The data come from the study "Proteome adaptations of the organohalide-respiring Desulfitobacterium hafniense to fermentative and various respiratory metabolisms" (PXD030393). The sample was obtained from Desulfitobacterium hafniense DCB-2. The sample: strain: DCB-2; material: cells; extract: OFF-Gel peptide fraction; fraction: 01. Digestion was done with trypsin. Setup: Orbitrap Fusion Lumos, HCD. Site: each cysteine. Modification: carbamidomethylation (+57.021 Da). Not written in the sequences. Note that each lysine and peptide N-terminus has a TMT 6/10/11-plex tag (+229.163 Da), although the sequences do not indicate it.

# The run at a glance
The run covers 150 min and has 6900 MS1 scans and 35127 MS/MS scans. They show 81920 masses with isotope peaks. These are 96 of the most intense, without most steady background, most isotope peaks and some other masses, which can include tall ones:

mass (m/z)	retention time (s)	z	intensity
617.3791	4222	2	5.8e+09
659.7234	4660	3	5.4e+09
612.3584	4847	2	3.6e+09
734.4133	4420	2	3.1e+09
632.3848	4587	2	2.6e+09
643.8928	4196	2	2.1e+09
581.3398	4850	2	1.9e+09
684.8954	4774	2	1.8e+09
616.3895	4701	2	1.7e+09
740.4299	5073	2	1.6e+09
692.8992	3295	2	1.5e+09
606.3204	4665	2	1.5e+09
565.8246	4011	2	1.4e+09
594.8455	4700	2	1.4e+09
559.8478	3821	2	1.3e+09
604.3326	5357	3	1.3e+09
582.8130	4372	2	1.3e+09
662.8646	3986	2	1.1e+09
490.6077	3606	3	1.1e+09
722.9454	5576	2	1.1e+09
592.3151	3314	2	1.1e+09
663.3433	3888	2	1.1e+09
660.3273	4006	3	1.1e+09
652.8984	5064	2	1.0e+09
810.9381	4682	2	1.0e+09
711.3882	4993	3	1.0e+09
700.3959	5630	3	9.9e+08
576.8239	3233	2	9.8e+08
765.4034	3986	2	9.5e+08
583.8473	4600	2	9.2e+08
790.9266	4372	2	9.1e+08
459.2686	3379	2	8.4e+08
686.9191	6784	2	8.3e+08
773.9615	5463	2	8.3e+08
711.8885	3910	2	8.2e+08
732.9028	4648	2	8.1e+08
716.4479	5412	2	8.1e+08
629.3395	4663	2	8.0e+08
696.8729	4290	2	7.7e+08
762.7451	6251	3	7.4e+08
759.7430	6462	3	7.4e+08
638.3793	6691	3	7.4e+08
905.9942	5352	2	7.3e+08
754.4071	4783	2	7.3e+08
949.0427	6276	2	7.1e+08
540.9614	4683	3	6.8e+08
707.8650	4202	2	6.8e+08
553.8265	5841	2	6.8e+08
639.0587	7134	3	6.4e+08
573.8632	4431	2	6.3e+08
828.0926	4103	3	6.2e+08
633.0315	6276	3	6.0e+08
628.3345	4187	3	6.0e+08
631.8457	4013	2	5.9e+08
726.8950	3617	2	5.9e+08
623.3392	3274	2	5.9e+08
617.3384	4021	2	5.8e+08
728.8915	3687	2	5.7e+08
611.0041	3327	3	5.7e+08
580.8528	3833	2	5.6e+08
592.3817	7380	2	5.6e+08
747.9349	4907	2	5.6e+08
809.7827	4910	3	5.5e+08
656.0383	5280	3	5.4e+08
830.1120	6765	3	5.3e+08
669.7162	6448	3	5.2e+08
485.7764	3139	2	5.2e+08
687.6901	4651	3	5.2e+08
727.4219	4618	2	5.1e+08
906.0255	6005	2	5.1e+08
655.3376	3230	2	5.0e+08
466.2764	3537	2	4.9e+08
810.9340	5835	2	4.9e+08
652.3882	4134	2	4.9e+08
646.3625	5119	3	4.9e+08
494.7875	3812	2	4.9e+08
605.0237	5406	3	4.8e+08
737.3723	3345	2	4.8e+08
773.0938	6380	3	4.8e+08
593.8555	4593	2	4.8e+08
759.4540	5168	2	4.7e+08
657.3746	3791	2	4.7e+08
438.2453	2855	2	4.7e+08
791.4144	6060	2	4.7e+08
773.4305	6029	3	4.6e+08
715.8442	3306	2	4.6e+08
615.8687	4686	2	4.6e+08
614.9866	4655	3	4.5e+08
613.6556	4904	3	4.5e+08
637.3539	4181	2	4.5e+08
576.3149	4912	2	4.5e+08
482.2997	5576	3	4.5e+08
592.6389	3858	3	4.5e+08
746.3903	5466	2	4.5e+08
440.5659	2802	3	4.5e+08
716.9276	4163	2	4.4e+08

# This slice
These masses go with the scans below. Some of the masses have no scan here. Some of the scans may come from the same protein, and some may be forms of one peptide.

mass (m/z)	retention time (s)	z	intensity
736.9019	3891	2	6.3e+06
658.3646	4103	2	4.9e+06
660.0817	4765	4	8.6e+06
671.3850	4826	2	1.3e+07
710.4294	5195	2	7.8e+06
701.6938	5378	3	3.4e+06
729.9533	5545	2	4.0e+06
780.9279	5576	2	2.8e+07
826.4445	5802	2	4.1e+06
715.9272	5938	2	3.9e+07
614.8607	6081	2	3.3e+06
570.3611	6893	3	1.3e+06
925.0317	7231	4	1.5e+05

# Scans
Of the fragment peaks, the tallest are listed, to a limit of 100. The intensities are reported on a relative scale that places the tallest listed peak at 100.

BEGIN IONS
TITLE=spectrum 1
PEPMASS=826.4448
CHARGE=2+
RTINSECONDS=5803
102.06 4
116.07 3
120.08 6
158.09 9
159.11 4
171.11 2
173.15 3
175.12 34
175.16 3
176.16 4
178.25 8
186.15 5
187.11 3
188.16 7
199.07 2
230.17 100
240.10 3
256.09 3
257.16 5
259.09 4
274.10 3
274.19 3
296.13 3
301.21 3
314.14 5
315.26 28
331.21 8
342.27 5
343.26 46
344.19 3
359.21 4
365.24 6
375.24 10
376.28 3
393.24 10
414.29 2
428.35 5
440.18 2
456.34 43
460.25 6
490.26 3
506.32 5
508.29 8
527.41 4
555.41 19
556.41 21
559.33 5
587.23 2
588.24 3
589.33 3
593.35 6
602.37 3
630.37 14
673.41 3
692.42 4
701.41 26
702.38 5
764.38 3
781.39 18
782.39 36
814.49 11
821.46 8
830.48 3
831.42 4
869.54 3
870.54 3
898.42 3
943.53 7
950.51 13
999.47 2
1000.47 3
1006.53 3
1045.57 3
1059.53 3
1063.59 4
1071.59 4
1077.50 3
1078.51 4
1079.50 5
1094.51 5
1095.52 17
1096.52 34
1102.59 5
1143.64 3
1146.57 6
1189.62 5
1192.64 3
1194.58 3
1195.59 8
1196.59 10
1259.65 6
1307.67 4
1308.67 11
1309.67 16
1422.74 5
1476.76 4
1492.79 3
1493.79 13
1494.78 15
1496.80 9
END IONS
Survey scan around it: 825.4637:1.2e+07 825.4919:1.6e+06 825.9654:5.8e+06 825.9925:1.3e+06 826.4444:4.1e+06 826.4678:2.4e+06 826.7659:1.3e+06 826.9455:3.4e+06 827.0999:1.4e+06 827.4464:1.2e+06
What each peak is: 175.12 -> y1, 274.19 -> y2, 331.21 -> y3, 460.25 -> y4, 702.38 -> y6, 831.42 -> y7, 1059.53 -> y9, 1146.57 -> y10, 1259.65 -> y11, 393.24 -> b1, 506.32 -> b2, 593.35 -> b3, 692.42 -> b4, 821.46 -> b5, 950.51 -> b6, 1063.59 -> b7, 1192.64 -> b8, 158.09 -> y1-NH3, 257.16 -> y2-NH3, 365.24 -> a1, 102.06 -> imm. E, 230.17 -> tag ion
Match: YLSVEELEEGVR, probability 0.99
Likely interfering peptide: ILVPTDGSEFSVR (2+, m/z 824.96): 456.34 -> b2, 508.29 -> y4, 555.41 -> b3, 781.39 -> y7, 1094.51 -> y10

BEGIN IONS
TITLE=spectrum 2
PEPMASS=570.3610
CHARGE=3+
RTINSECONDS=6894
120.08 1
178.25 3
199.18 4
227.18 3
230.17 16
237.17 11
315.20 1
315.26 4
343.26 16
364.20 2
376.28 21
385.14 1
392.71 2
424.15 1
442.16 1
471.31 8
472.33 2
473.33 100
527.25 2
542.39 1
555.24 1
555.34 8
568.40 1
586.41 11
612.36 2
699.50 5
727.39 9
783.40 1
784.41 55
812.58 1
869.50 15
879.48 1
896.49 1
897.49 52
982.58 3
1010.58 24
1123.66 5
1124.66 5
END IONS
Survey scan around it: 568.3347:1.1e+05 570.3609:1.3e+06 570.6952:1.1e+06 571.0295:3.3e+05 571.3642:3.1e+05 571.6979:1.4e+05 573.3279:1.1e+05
What each peak is: 376.28 -> y1, 473.33 -> y2, 237.17 -> y2²⁺, 586.41 -> y3, 699.50 -> y4, 812.58 -> y5, 343.26 -> b1, 555.34 -> b3, 612.36 -> b4, 727.39 -> b5, 784.41 -> b6, 897.49 -> b7, 1010.58 -> b8, 1123.66 -> b9, 568.40 -> y3-H2O, 879.48 -> b7-H2O, 315.26 -> a1, 869.50 -> a7, 982.58 -> a8, 199.18 -> int(LL-CO), 227.18 -> int(LL), 385.14 -> int(PDGD), 442.16 -> int(PDGDG), 555.24 -> int(PDGDGL), 230.17 -> tag ion, 1124.66 -> b9 M+1
Match: LPDGDGLLLLPK, probability 0.50; or LPDGDGLILLPK, probability 0.50
I/L variants: identical fragment masses.

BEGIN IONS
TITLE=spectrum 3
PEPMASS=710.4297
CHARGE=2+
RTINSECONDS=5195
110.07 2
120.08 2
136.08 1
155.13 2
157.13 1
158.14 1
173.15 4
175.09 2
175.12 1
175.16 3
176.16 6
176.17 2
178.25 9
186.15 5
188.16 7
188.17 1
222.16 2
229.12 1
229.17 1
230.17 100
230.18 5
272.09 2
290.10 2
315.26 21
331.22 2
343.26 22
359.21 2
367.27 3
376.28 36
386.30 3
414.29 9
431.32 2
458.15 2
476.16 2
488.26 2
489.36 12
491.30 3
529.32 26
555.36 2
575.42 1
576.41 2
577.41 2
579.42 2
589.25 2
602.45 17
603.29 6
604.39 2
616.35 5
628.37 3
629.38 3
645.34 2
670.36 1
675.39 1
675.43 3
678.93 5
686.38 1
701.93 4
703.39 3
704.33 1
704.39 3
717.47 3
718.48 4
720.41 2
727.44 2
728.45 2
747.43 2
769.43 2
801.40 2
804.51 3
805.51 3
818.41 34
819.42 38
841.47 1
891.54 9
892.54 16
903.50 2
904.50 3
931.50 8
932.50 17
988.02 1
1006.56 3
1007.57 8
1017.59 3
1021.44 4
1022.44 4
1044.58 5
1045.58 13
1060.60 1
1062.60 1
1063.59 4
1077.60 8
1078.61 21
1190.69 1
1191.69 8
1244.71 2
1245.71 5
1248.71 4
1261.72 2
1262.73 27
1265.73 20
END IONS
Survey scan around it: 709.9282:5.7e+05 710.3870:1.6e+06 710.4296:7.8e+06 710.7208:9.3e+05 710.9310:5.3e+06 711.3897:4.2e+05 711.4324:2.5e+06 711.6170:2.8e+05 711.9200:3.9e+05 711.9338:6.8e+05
What each peak is: 376.28 -> y1, 489.36 -> y2, 602.45 -> y3, 717.47 -> y4, 804.51 -> y5, 891.54 -> y6, 1006.56 -> y7, 1077.60 -> y8, 343.26 -> b1, 414.29 -> b2, 529.32 -> b3, 616.35 -> b4, 703.39 -> b5, 818.41 -> b6, 931.50 -> b7, 1044.58 -> b8, 315.26 -> a1, 386.30 -> a2, 675.39 -> a5, 903.50 -> a7, 272.09 -> int(DSS-H2O), 290.10 -> int(DSS), 230.17 -> tag ion, 805.51 -> y5 M+1
Match: IADSSDLLK, probability 0.99

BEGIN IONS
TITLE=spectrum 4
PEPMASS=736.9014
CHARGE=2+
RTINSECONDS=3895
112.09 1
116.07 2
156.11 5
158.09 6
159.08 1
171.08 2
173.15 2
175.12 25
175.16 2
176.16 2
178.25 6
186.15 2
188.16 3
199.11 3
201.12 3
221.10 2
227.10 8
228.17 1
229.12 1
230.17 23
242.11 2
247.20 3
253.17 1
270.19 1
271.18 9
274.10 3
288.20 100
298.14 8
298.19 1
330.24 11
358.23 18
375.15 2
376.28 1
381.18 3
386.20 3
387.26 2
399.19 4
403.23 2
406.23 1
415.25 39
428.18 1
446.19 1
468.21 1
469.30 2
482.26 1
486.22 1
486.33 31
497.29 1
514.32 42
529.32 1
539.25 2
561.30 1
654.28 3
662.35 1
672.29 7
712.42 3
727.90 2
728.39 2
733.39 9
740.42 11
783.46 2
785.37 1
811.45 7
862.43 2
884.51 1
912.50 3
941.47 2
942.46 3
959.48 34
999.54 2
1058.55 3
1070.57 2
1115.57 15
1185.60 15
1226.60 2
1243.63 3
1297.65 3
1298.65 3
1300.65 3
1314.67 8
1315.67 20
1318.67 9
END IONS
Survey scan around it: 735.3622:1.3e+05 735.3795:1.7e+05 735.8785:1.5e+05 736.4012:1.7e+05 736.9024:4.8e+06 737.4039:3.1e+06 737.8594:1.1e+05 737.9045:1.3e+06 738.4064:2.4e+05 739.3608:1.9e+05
What each peak is: 175.12 -> y1, 288.20 -> y2, 403.23 -> y3, 561.30 -> y5, 662.35 -> y6, 733.39 -> y7, 862.43 -> y8, 959.48 -> y9, 1058.55 -> y10, 1115.57 -> y11, 358.23 -> b1, 415.25 -> b2, 514.32 -> b3, 740.42 -> b5, 811.45 -> b6, 912.50 -> b7, 999.54 -> b8, 1070.57 -> b9, 1185.60 -> b10, 158.09 -> y1-NH3, 270.19 -> y2-H2O, 271.18 -> y2-NH3, 386.20 -> y3-NH3, 941.47 -> y9-H2O, 942.46 -> y9-NH3, 497.29 -> b3-NH3, 330.24 -> a1, 387.26 -> a2, 486.33 -> a3, 712.42 -> a5, 783.46 -> a6, 884.51 -> a7, 727.90 -> precursor-H2O²⁺, 728.39 -> precursor-NH3²⁺, 159.08 -> int(SA), 199.11 -> int(PE-CO), 201.12 -> int(DL-CO), 227.10 -> int(PE), 229.12 -> int(DL), 274.10 -> int(SAD), 298.14 -> int(PEA), 375.15 -> int(TSAD), 399.19 -> int(PEAT), 486.22 -> int(PEATS), 112.09 -> imm. R-NH3, 230.17 -> tag ion
Match: QGVPEATSADLR, probability 0.99

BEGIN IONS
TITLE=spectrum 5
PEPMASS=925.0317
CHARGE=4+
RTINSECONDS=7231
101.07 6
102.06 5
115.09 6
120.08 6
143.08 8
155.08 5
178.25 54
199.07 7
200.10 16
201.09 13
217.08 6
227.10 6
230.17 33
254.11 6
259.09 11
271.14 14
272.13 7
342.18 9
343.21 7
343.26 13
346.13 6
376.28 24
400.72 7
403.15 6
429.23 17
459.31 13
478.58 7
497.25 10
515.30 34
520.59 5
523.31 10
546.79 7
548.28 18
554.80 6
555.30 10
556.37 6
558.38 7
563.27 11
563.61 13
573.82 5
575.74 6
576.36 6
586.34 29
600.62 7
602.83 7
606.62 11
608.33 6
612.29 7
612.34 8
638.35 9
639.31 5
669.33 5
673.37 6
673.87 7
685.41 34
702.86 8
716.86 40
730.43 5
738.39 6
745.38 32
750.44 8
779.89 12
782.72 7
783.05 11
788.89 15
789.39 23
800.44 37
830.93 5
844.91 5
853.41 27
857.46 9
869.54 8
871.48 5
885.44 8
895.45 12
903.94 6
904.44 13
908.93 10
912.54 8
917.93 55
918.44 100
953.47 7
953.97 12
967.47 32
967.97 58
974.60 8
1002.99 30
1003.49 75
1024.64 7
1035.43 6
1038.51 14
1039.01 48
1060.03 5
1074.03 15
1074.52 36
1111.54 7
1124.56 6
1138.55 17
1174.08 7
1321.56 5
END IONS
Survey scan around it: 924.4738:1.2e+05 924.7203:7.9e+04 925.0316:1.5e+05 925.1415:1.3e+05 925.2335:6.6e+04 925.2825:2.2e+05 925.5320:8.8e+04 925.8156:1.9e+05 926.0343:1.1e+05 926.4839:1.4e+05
What each peak is: 376.28 -> y1, 523.31 -> y2, 750.44 -> y4, 556.37 -> b3, 912.54 -> b6, 869.54 -> b12²⁺, 974.60 -> b14²⁺, 459.31 -> y2-CH4SO, 558.38 -> y3-CH4SO, 101.07 -> imm. Q, 102.06 -> imm. E, 230.17 -> tag ion
Match: VLNINELANAVKPIVLPGEEM(+15.99)EVQVM(+15.99)K, probability 0.45

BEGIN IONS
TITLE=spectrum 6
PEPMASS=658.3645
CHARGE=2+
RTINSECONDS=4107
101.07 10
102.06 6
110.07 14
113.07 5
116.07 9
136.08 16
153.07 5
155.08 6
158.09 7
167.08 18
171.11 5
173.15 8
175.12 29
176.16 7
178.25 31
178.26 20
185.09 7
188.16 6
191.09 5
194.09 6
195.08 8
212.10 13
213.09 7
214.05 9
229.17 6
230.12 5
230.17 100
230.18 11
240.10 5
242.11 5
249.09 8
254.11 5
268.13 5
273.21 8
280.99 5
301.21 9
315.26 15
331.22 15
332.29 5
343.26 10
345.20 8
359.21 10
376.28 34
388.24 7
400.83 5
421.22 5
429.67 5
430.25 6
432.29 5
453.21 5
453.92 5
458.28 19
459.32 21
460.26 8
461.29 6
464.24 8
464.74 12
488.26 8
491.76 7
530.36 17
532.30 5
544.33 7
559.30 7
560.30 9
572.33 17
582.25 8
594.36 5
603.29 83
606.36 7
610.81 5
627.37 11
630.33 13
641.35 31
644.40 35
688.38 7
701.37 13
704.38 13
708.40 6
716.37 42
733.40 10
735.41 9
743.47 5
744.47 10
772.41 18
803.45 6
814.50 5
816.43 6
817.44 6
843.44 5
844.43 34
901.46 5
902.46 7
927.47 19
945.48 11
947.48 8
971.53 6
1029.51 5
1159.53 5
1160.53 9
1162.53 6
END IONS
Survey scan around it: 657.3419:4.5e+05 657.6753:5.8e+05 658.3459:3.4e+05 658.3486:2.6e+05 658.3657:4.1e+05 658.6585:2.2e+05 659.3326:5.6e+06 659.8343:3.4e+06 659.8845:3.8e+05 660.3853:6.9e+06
What each peak is: 175.12 -> y1, 544.33 -> y5, 971.53 -> y9, 345.20 -> b1, 458.28 -> b2, 772.41 -> b5, 158.09 -> y1-NH3, 101.07 -> imm. Q, 102.06 -> imm. E, 230.17 -> tag ion
Match: DLGQEIAQGR, probability 0.40
Likely interfering peptide: EEDLQTM(+15.99)AVNAM(+15.99)K (3+, m/z 657.34): 376.28 -> y1, 488.26 -> b2, 594.36 -> y3, 603.29 -> b3, 708.40 -> y4, 716.37 -> b4, 844.43 -> b5, 945.48 -> b6

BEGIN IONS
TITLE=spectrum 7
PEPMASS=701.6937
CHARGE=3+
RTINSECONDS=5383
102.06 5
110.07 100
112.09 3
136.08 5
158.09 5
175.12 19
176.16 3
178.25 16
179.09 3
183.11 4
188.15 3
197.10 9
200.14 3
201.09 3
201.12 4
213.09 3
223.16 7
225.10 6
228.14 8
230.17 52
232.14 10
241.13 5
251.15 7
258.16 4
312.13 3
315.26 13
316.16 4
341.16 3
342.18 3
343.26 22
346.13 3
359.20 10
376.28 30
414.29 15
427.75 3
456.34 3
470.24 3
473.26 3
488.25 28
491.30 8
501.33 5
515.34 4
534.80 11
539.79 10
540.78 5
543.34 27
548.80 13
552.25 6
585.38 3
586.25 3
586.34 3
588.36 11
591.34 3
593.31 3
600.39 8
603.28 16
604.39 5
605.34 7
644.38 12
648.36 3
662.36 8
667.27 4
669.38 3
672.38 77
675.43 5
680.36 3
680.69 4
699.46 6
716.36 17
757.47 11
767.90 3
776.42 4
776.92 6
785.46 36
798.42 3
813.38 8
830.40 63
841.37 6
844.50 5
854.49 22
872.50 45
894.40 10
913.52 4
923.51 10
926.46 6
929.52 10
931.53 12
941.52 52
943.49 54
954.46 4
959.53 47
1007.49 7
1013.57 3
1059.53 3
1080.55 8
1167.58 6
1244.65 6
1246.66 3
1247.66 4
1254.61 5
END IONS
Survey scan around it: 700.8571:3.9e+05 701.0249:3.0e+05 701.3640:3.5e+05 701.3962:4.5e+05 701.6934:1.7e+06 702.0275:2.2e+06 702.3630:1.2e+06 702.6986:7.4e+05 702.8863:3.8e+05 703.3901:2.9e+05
What each peak is: 175.12 -> y1, 552.25 -> y4, 667.27 -> y5, 894.40 -> y7, 1007.49 -> y8, 343.26 -> b1, 414.29 -> b2, 543.34 -> b3, 672.38 -> b4, 785.46 -> b5, 872.50 -> b6, 959.53 -> b7, 548.80 -> b8²⁺, 605.34 -> b9²⁺, 662.36 -> b10²⁺, 776.42 -> b12²⁺, 158.09 -> y1-NH3, 258.16 -> y2-CH4SO, 359.20 -> y3-CH4SO, 488.25 -> y4-CH4SO, 603.28 -> y5-CH4SO, 716.36 -> y6-CH4SO, 830.40 -> y7-CH4SO, 943.49 -> y8-CH4SO, 1080.55 -> y9-CH4SO, 1167.58 -> y10-CH4SO, 1254.61 -> y11-CH4SO, 854.49 -> b6-H2O, 941.52 -> b7-H2O, 539.79 -> b8-H2O²⁺, 767.90 -> b12-NH3²⁺, 315.26 -> a1, 515.34 -> a3, 644.38 -> a4, 757.47 -> a5, 844.50 -> a6, 931.53 -> a7, 680.36 -> precursor-CH4SO³⁺, 183.11 -> int(LS-H2O), 197.10 -> int(SH-CO), 200.14 -> int(LN-CO), 201.09 -> int(AE), 201.12 -> int(LS), 223.16 -> int(HL-CO), 225.10 -> int(SH), 228.14 -> int(LN), 251.15 -> int(HL), 312.13 -> int(SSH), 346.13 -> int(DET), 102.06 -> imm. E, 110.07 -> imm. H, 112.09 -> imm. R-NH3, 230.17 -> tag ion, 680.69 -> precursor-CH4SO³⁺ M+1, 776.92 -> b12²⁺ M+1
Match: LAEELSSHLNIDETM(+15.99)R, probability 0.99

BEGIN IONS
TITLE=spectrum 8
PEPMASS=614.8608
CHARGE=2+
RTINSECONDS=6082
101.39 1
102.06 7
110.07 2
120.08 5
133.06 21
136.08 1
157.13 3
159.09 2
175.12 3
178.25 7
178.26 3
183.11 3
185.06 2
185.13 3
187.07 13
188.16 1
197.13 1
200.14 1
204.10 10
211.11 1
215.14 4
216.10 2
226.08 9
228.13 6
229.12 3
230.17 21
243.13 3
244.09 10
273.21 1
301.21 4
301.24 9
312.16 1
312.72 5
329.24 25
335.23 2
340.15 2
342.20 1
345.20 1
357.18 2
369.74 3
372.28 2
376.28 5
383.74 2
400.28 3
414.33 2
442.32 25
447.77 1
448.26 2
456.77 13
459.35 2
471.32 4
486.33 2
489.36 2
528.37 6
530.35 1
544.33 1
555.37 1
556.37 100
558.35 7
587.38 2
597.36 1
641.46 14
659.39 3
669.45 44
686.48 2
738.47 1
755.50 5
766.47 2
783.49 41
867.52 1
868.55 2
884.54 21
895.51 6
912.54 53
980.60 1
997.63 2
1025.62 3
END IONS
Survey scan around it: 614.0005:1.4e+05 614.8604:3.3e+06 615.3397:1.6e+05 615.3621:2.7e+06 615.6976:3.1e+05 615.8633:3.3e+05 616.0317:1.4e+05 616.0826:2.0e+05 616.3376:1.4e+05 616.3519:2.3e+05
What each peak is: 133.06 -> y1, 204.10 -> y2, 329.24 -> b1, 442.32 -> b2, 556.37 -> b3, 669.45 -> b4, 783.49 -> b5, 912.54 -> b6, 1025.62 -> b7, 187.07 -> y2-NH3, 766.47 -> b5-NH3, 895.51 -> b6-NH3, 301.24 -> a1, 414.33 -> a2, 528.37 -> a3, 641.46 -> a4, 755.50 -> a5, 884.54 -> a6, 997.63 -> a7, 157.13 -> int(LA-CO), 185.13 -> int(LA), 200.14 -> int(LN-CO), 215.14 -> int(EL-CO), 216.10 -> int(NE-CO), 226.08 -> int(NE-H2O), 228.13 -> int(LN), 243.13 -> int(EL), 244.09 -> int(NE), 357.18 -> int(INE), 102.06 -> imm. E, 230.17 -> tag ion
Match: VLNINELAN, probability 0.99

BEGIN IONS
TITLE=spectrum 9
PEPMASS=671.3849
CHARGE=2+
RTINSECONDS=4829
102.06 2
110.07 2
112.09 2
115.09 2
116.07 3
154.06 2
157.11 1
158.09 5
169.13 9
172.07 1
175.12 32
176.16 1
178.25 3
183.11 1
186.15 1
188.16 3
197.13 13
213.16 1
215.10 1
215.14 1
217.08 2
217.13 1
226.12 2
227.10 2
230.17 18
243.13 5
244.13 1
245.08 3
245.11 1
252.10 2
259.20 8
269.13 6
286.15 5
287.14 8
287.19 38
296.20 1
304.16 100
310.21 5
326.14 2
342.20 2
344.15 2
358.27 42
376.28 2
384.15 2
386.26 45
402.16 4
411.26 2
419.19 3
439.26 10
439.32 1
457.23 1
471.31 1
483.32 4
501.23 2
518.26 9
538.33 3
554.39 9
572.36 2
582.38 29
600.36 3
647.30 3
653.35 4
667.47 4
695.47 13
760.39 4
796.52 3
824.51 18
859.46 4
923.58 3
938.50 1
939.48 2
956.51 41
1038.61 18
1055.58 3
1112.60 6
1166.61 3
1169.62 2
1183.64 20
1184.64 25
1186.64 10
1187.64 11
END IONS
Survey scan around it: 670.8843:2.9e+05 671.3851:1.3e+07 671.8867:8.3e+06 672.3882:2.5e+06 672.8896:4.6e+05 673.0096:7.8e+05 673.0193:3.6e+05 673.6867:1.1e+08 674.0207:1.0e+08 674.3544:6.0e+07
What each peak is: 175.12 -> y1, 304.16 -> y2, 419.19 -> y3, 518.26 -> y4, 647.30 -> y5, 760.39 -> y6, 859.46 -> y7, 956.51 -> y8, 1055.58 -> y9, 287.19 -> b1, 386.26 -> b2, 483.32 -> b3, 582.38 -> b4, 695.47 -> b5, 824.51 -> b6, 923.58 -> b7, 1038.61 -> b8, 157.11 -> y1-H2O, 158.09 -> y1-NH3, 286.15 -> y2-H2O, 287.14 -> y2-NH3, 402.16 -> y3-NH3, 501.23 -> y4-NH3, 938.50 -> y8-H2O, 939.48 -> y8-NH3, 259.20 -> a1, 358.27 -> a2, 554.39 -> a4, 667.47 -> a5, 796.52 -> a6, 169.13 -> int(VP-CO), 197.13 -> int(VP), 213.16 -> int(VI), 215.10 -> int(VD), 215.14 -> int(IE-CO), 217.08 -> int(DE-CO), 243.13 -> int(IE), 245.08 -> int(DE), 296.20 -> int(VPV), 310.21 -> int(PVI), 326.14 -> int(EVD-H2O), 342.20 -> int(VIE), 344.15 -> int(EVD), 439.26 -> int(PVIE), 457.23 -> int(IEVD), 538.33 -> int(PVIEV), 653.35 -> int(PVIEVD), 102.06 -> imm. E, 112.09 -> imm. R-NH3, 230.17 -> tag ion
Match: GVPVIEVDER, probability 0.99

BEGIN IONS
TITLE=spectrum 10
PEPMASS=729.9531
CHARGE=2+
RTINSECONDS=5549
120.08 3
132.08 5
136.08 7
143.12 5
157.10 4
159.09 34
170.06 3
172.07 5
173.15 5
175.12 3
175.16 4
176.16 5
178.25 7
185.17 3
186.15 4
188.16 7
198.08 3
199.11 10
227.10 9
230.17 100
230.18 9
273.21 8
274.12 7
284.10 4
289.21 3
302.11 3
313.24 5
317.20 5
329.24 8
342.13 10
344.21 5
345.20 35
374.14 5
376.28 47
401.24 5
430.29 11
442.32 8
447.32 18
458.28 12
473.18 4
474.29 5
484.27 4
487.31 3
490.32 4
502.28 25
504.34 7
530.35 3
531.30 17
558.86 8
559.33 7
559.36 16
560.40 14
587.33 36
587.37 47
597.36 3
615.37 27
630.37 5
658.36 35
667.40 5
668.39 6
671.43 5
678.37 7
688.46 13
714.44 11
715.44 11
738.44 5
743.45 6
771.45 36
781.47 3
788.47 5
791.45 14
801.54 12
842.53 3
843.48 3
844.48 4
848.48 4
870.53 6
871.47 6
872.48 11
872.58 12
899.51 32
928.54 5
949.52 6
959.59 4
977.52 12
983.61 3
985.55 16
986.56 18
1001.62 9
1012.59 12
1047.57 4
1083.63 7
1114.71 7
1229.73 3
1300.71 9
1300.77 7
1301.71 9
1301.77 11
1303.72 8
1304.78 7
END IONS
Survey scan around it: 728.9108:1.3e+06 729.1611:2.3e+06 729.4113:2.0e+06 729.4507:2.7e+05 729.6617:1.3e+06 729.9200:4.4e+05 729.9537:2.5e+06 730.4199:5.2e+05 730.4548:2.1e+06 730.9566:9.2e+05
What each peak is: 376.28 -> y1, 447.32 -> y2, 560.40 -> y3, 688.46 -> y4, 801.54 -> y5, 872.58 -> y6, 1001.62 -> y7, 1114.71 -> y8, 345.20 -> b1, 458.28 -> b2, 587.33 -> b3, 658.36 -> b4, 771.45 -> b5, 899.51 -> b6, 1012.59 -> b7, 1083.63 -> b8, 671.43 -> y4-NH3, 983.61 -> y7-H2O, 317.20 -> a1, 430.29 -> a2, 559.33 -> a3, 630.37 -> a4, 743.45 -> a5, 230.17 -> tag ion
Match: DIEALQLAK, probability 0.99
Likely interfering peptide: NGTIVGVDWNGIPEDATKPNK (4+, m/z 728.91): 401.24 -> b2, 490.32 -> y2, 502.28 -> b3, 587.37 -> y3, 615.37 -> b4, 714.44 -> b5, 870.53 -> b7, 985.55 -> b8

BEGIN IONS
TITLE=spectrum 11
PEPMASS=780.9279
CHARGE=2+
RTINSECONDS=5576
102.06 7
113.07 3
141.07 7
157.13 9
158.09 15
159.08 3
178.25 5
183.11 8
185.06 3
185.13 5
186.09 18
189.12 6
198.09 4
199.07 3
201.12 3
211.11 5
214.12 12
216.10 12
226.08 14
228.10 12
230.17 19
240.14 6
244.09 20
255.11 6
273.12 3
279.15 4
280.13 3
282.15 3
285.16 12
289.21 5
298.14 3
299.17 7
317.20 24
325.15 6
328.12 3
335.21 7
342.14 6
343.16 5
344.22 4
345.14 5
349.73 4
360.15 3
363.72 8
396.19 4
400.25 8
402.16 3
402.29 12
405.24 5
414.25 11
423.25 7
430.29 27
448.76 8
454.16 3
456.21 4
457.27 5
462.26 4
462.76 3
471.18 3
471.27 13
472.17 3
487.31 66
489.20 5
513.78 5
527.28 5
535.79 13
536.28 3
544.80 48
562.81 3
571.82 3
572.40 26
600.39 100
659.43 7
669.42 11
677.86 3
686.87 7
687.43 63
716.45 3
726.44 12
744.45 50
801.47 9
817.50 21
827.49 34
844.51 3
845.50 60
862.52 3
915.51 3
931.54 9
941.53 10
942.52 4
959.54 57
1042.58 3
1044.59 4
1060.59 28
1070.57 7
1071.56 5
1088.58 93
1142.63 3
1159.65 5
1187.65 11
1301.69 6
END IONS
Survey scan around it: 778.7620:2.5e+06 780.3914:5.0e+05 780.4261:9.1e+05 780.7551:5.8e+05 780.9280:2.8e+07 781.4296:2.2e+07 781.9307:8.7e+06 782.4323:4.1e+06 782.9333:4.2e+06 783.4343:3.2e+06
What each peak is: 189.12 -> y2, 317.20 -> b1, 430.29 -> b2, 487.31 -> b3, 600.39 -> b4, 687.43 -> b5, 744.45 -> b6, 845.50 -> b7, 959.54 -> b8, 1088.58 -> b9, 1187.65 -> b10, 1301.69 -> b11, 669.42 -> b5-H2O, 726.44 -> b6-H2O, 827.49 -> b7-H2O, 941.53 -> b8-H2O, 942.52 -> b8-NH3, 1070.57 -> b9-H2O, 1071.56 -> b9-NH3, 289.21 -> a1, 402.29 -> a2, 572.40 -> a4, 659.43 -> a5, 716.45 -> a6, 817.50 -> a7, 931.54 -> a8, 1060.59 -> a9, 1159.65 -> a10, 141.07 -> int(GT-H2O), 157.13 -> int(AL-CO), 158.09 -> int(NA-CO), 159.08 -> int(GT), 183.11 -> int(LS-H2O), 185.13 -> int(AL), 186.09 -> int(NA), 198.09 -> int(TN-H2O), 201.12 -> int(LS), 214.12 -> int(VN), 216.10 -> int(TN), 226.08 -> int(NE-H2O), 244.09 -> int(NE), 255.11 -> int(GTN-H2O), 273.12 -> int(GTN), 285.16 -> int(VNA), 299.17 -> int(NAL), 325.15 -> int(NEV-H2O), 343.16 -> int(NEV), 345.14 -> int(TNE), 360.15 -> int(SGTN), 402.16 -> int(GTNE), 102.06 -> imm. E, 230.17 -> tag ion
Match: SIGLSGTNEVNALG, probability 0.99

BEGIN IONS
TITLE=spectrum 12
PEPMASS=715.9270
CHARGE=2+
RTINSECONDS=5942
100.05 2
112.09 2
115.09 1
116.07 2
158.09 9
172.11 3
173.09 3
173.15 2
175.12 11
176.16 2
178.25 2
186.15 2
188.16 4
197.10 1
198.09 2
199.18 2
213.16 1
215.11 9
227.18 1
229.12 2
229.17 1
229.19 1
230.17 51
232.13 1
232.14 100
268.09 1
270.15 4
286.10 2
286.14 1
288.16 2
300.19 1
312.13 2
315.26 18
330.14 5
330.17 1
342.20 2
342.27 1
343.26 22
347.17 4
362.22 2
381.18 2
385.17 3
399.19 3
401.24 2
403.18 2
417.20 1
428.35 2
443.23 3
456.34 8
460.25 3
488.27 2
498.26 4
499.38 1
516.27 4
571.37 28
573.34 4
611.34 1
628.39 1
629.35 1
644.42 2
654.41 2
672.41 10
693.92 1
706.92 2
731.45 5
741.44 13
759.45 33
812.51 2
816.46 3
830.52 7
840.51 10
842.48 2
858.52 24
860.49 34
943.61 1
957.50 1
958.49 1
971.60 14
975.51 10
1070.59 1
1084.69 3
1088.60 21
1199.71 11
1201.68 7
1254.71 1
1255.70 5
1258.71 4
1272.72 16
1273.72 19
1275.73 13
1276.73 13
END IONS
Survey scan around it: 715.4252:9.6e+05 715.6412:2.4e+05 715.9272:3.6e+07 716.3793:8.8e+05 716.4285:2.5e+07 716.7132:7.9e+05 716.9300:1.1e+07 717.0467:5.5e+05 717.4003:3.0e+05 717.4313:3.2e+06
What each peak is: 175.12 -> y1, 232.14 -> y2, 347.17 -> y3, 460.25 -> y4, 573.34 -> y5, 860.49 -> y8, 975.51 -> y9, 1088.60 -> y10, 343.26 -> b1, 456.34 -> b2, 571.37 -> b3, 672.41 -> b4, 759.45 -> b5, 858.52 -> b6, 971.60 -> b7, 1084.69 -> b8, 1199.71 -> b9, 158.09 -> y1-NH3, 215.11 -> y2-NH3, 330.14 -> y3-NH3, 443.23 -> y4-NH3, 842.48 -> y8-H2O, 957.50 -> y9-H2O, 958.49 -> y9-NH3, 1070.59 -> y10-H2O, 654.41 -> b4-H2O, 741.44 -> b5-H2O, 840.51 -> b6-H2O, 315.26 -> a1, 428.35 -> a2, 644.42 -> a4, 731.45 -> a5, 830.52 -> a6, 943.61 -> a7, 706.92 -> precursor-H2O²⁺, 199.18 -> int(II-CO), 213.16 -> int(VI), 227.18 -> int(II), 229.12 -> int(LD), 270.15 -> int(TSV-H2O), 286.14 -> int(IDG), 288.16 -> int(TSV), 300.19 -> int(SVI), 330.17 -> int(LDT), 342.20 -> int(IID), 401.24 -> int(TSVI), 403.18 -> int(DTSV), 417.20 -> int(LDTS), 112.09 -> imm. R-NH3, 230.17 -> tag ion
Match: ILDTSVIIDGR, probability 0.99

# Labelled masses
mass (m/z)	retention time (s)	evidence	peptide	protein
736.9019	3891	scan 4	QGVPEATSADLR	Ferredoxin (B8FUQ7)
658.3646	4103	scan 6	DLGQEIAQGR (only a guess)	Stage 0 sporulation protein A homolog (B8FXS0), if the peptide is right
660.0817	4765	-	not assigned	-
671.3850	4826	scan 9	GVPVIEVDER	tRNA/rRNA methyltransferase (SpoU) (B8FZK3)
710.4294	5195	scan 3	IADSSDLLK	PilT protein domain protein (B8G1T7)
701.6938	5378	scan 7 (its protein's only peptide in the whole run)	LAEELSSHLNIDETM(+15.99)R	Methyltransferase type 11 (B8FR67) (rests on one peptide)
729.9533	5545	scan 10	DIEALQLAK	Ferredoxin (B8FUQ7)
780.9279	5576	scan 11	SIGLSGTNEVNALG	PilT protein domain protein (B8G1T7)
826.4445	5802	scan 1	YLSVEELEEGVR	Ferredoxin (B8FUQ7)
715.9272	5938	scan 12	ILDTSVIIDGR	PilT protein domain protein (B8G1T7)
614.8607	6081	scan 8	VLNINELAN	PilT protein domain protein (B8G1T7)
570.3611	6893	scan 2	LPDGDGLLLLPK (I or L uncertain)	Stage 0 sporulation protein A homolog (B8FXS0)
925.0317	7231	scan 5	VLNINELANAVKPIVLPGEEM(+15.99)EVQVM(+15.99)K (only a guess)	PilT protein domain protein (B8G1T7), if the peptide is right

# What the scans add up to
- Scans 1, 4 and 10: 3 peptides of Ferredoxin (Dhaf_4322, B8FUQ7). These scans cover residues 49-72 and 494-502 of its 611 residues.
- Scans 3, 8, 11 and 12: 4 peptides of PilT protein domain protein (Dhaf_0393, B8G1T7). These scans cover residues 176-186, 213-221, 290-298 and 375-388 of its 388 residues. Scan 5 may belong here too.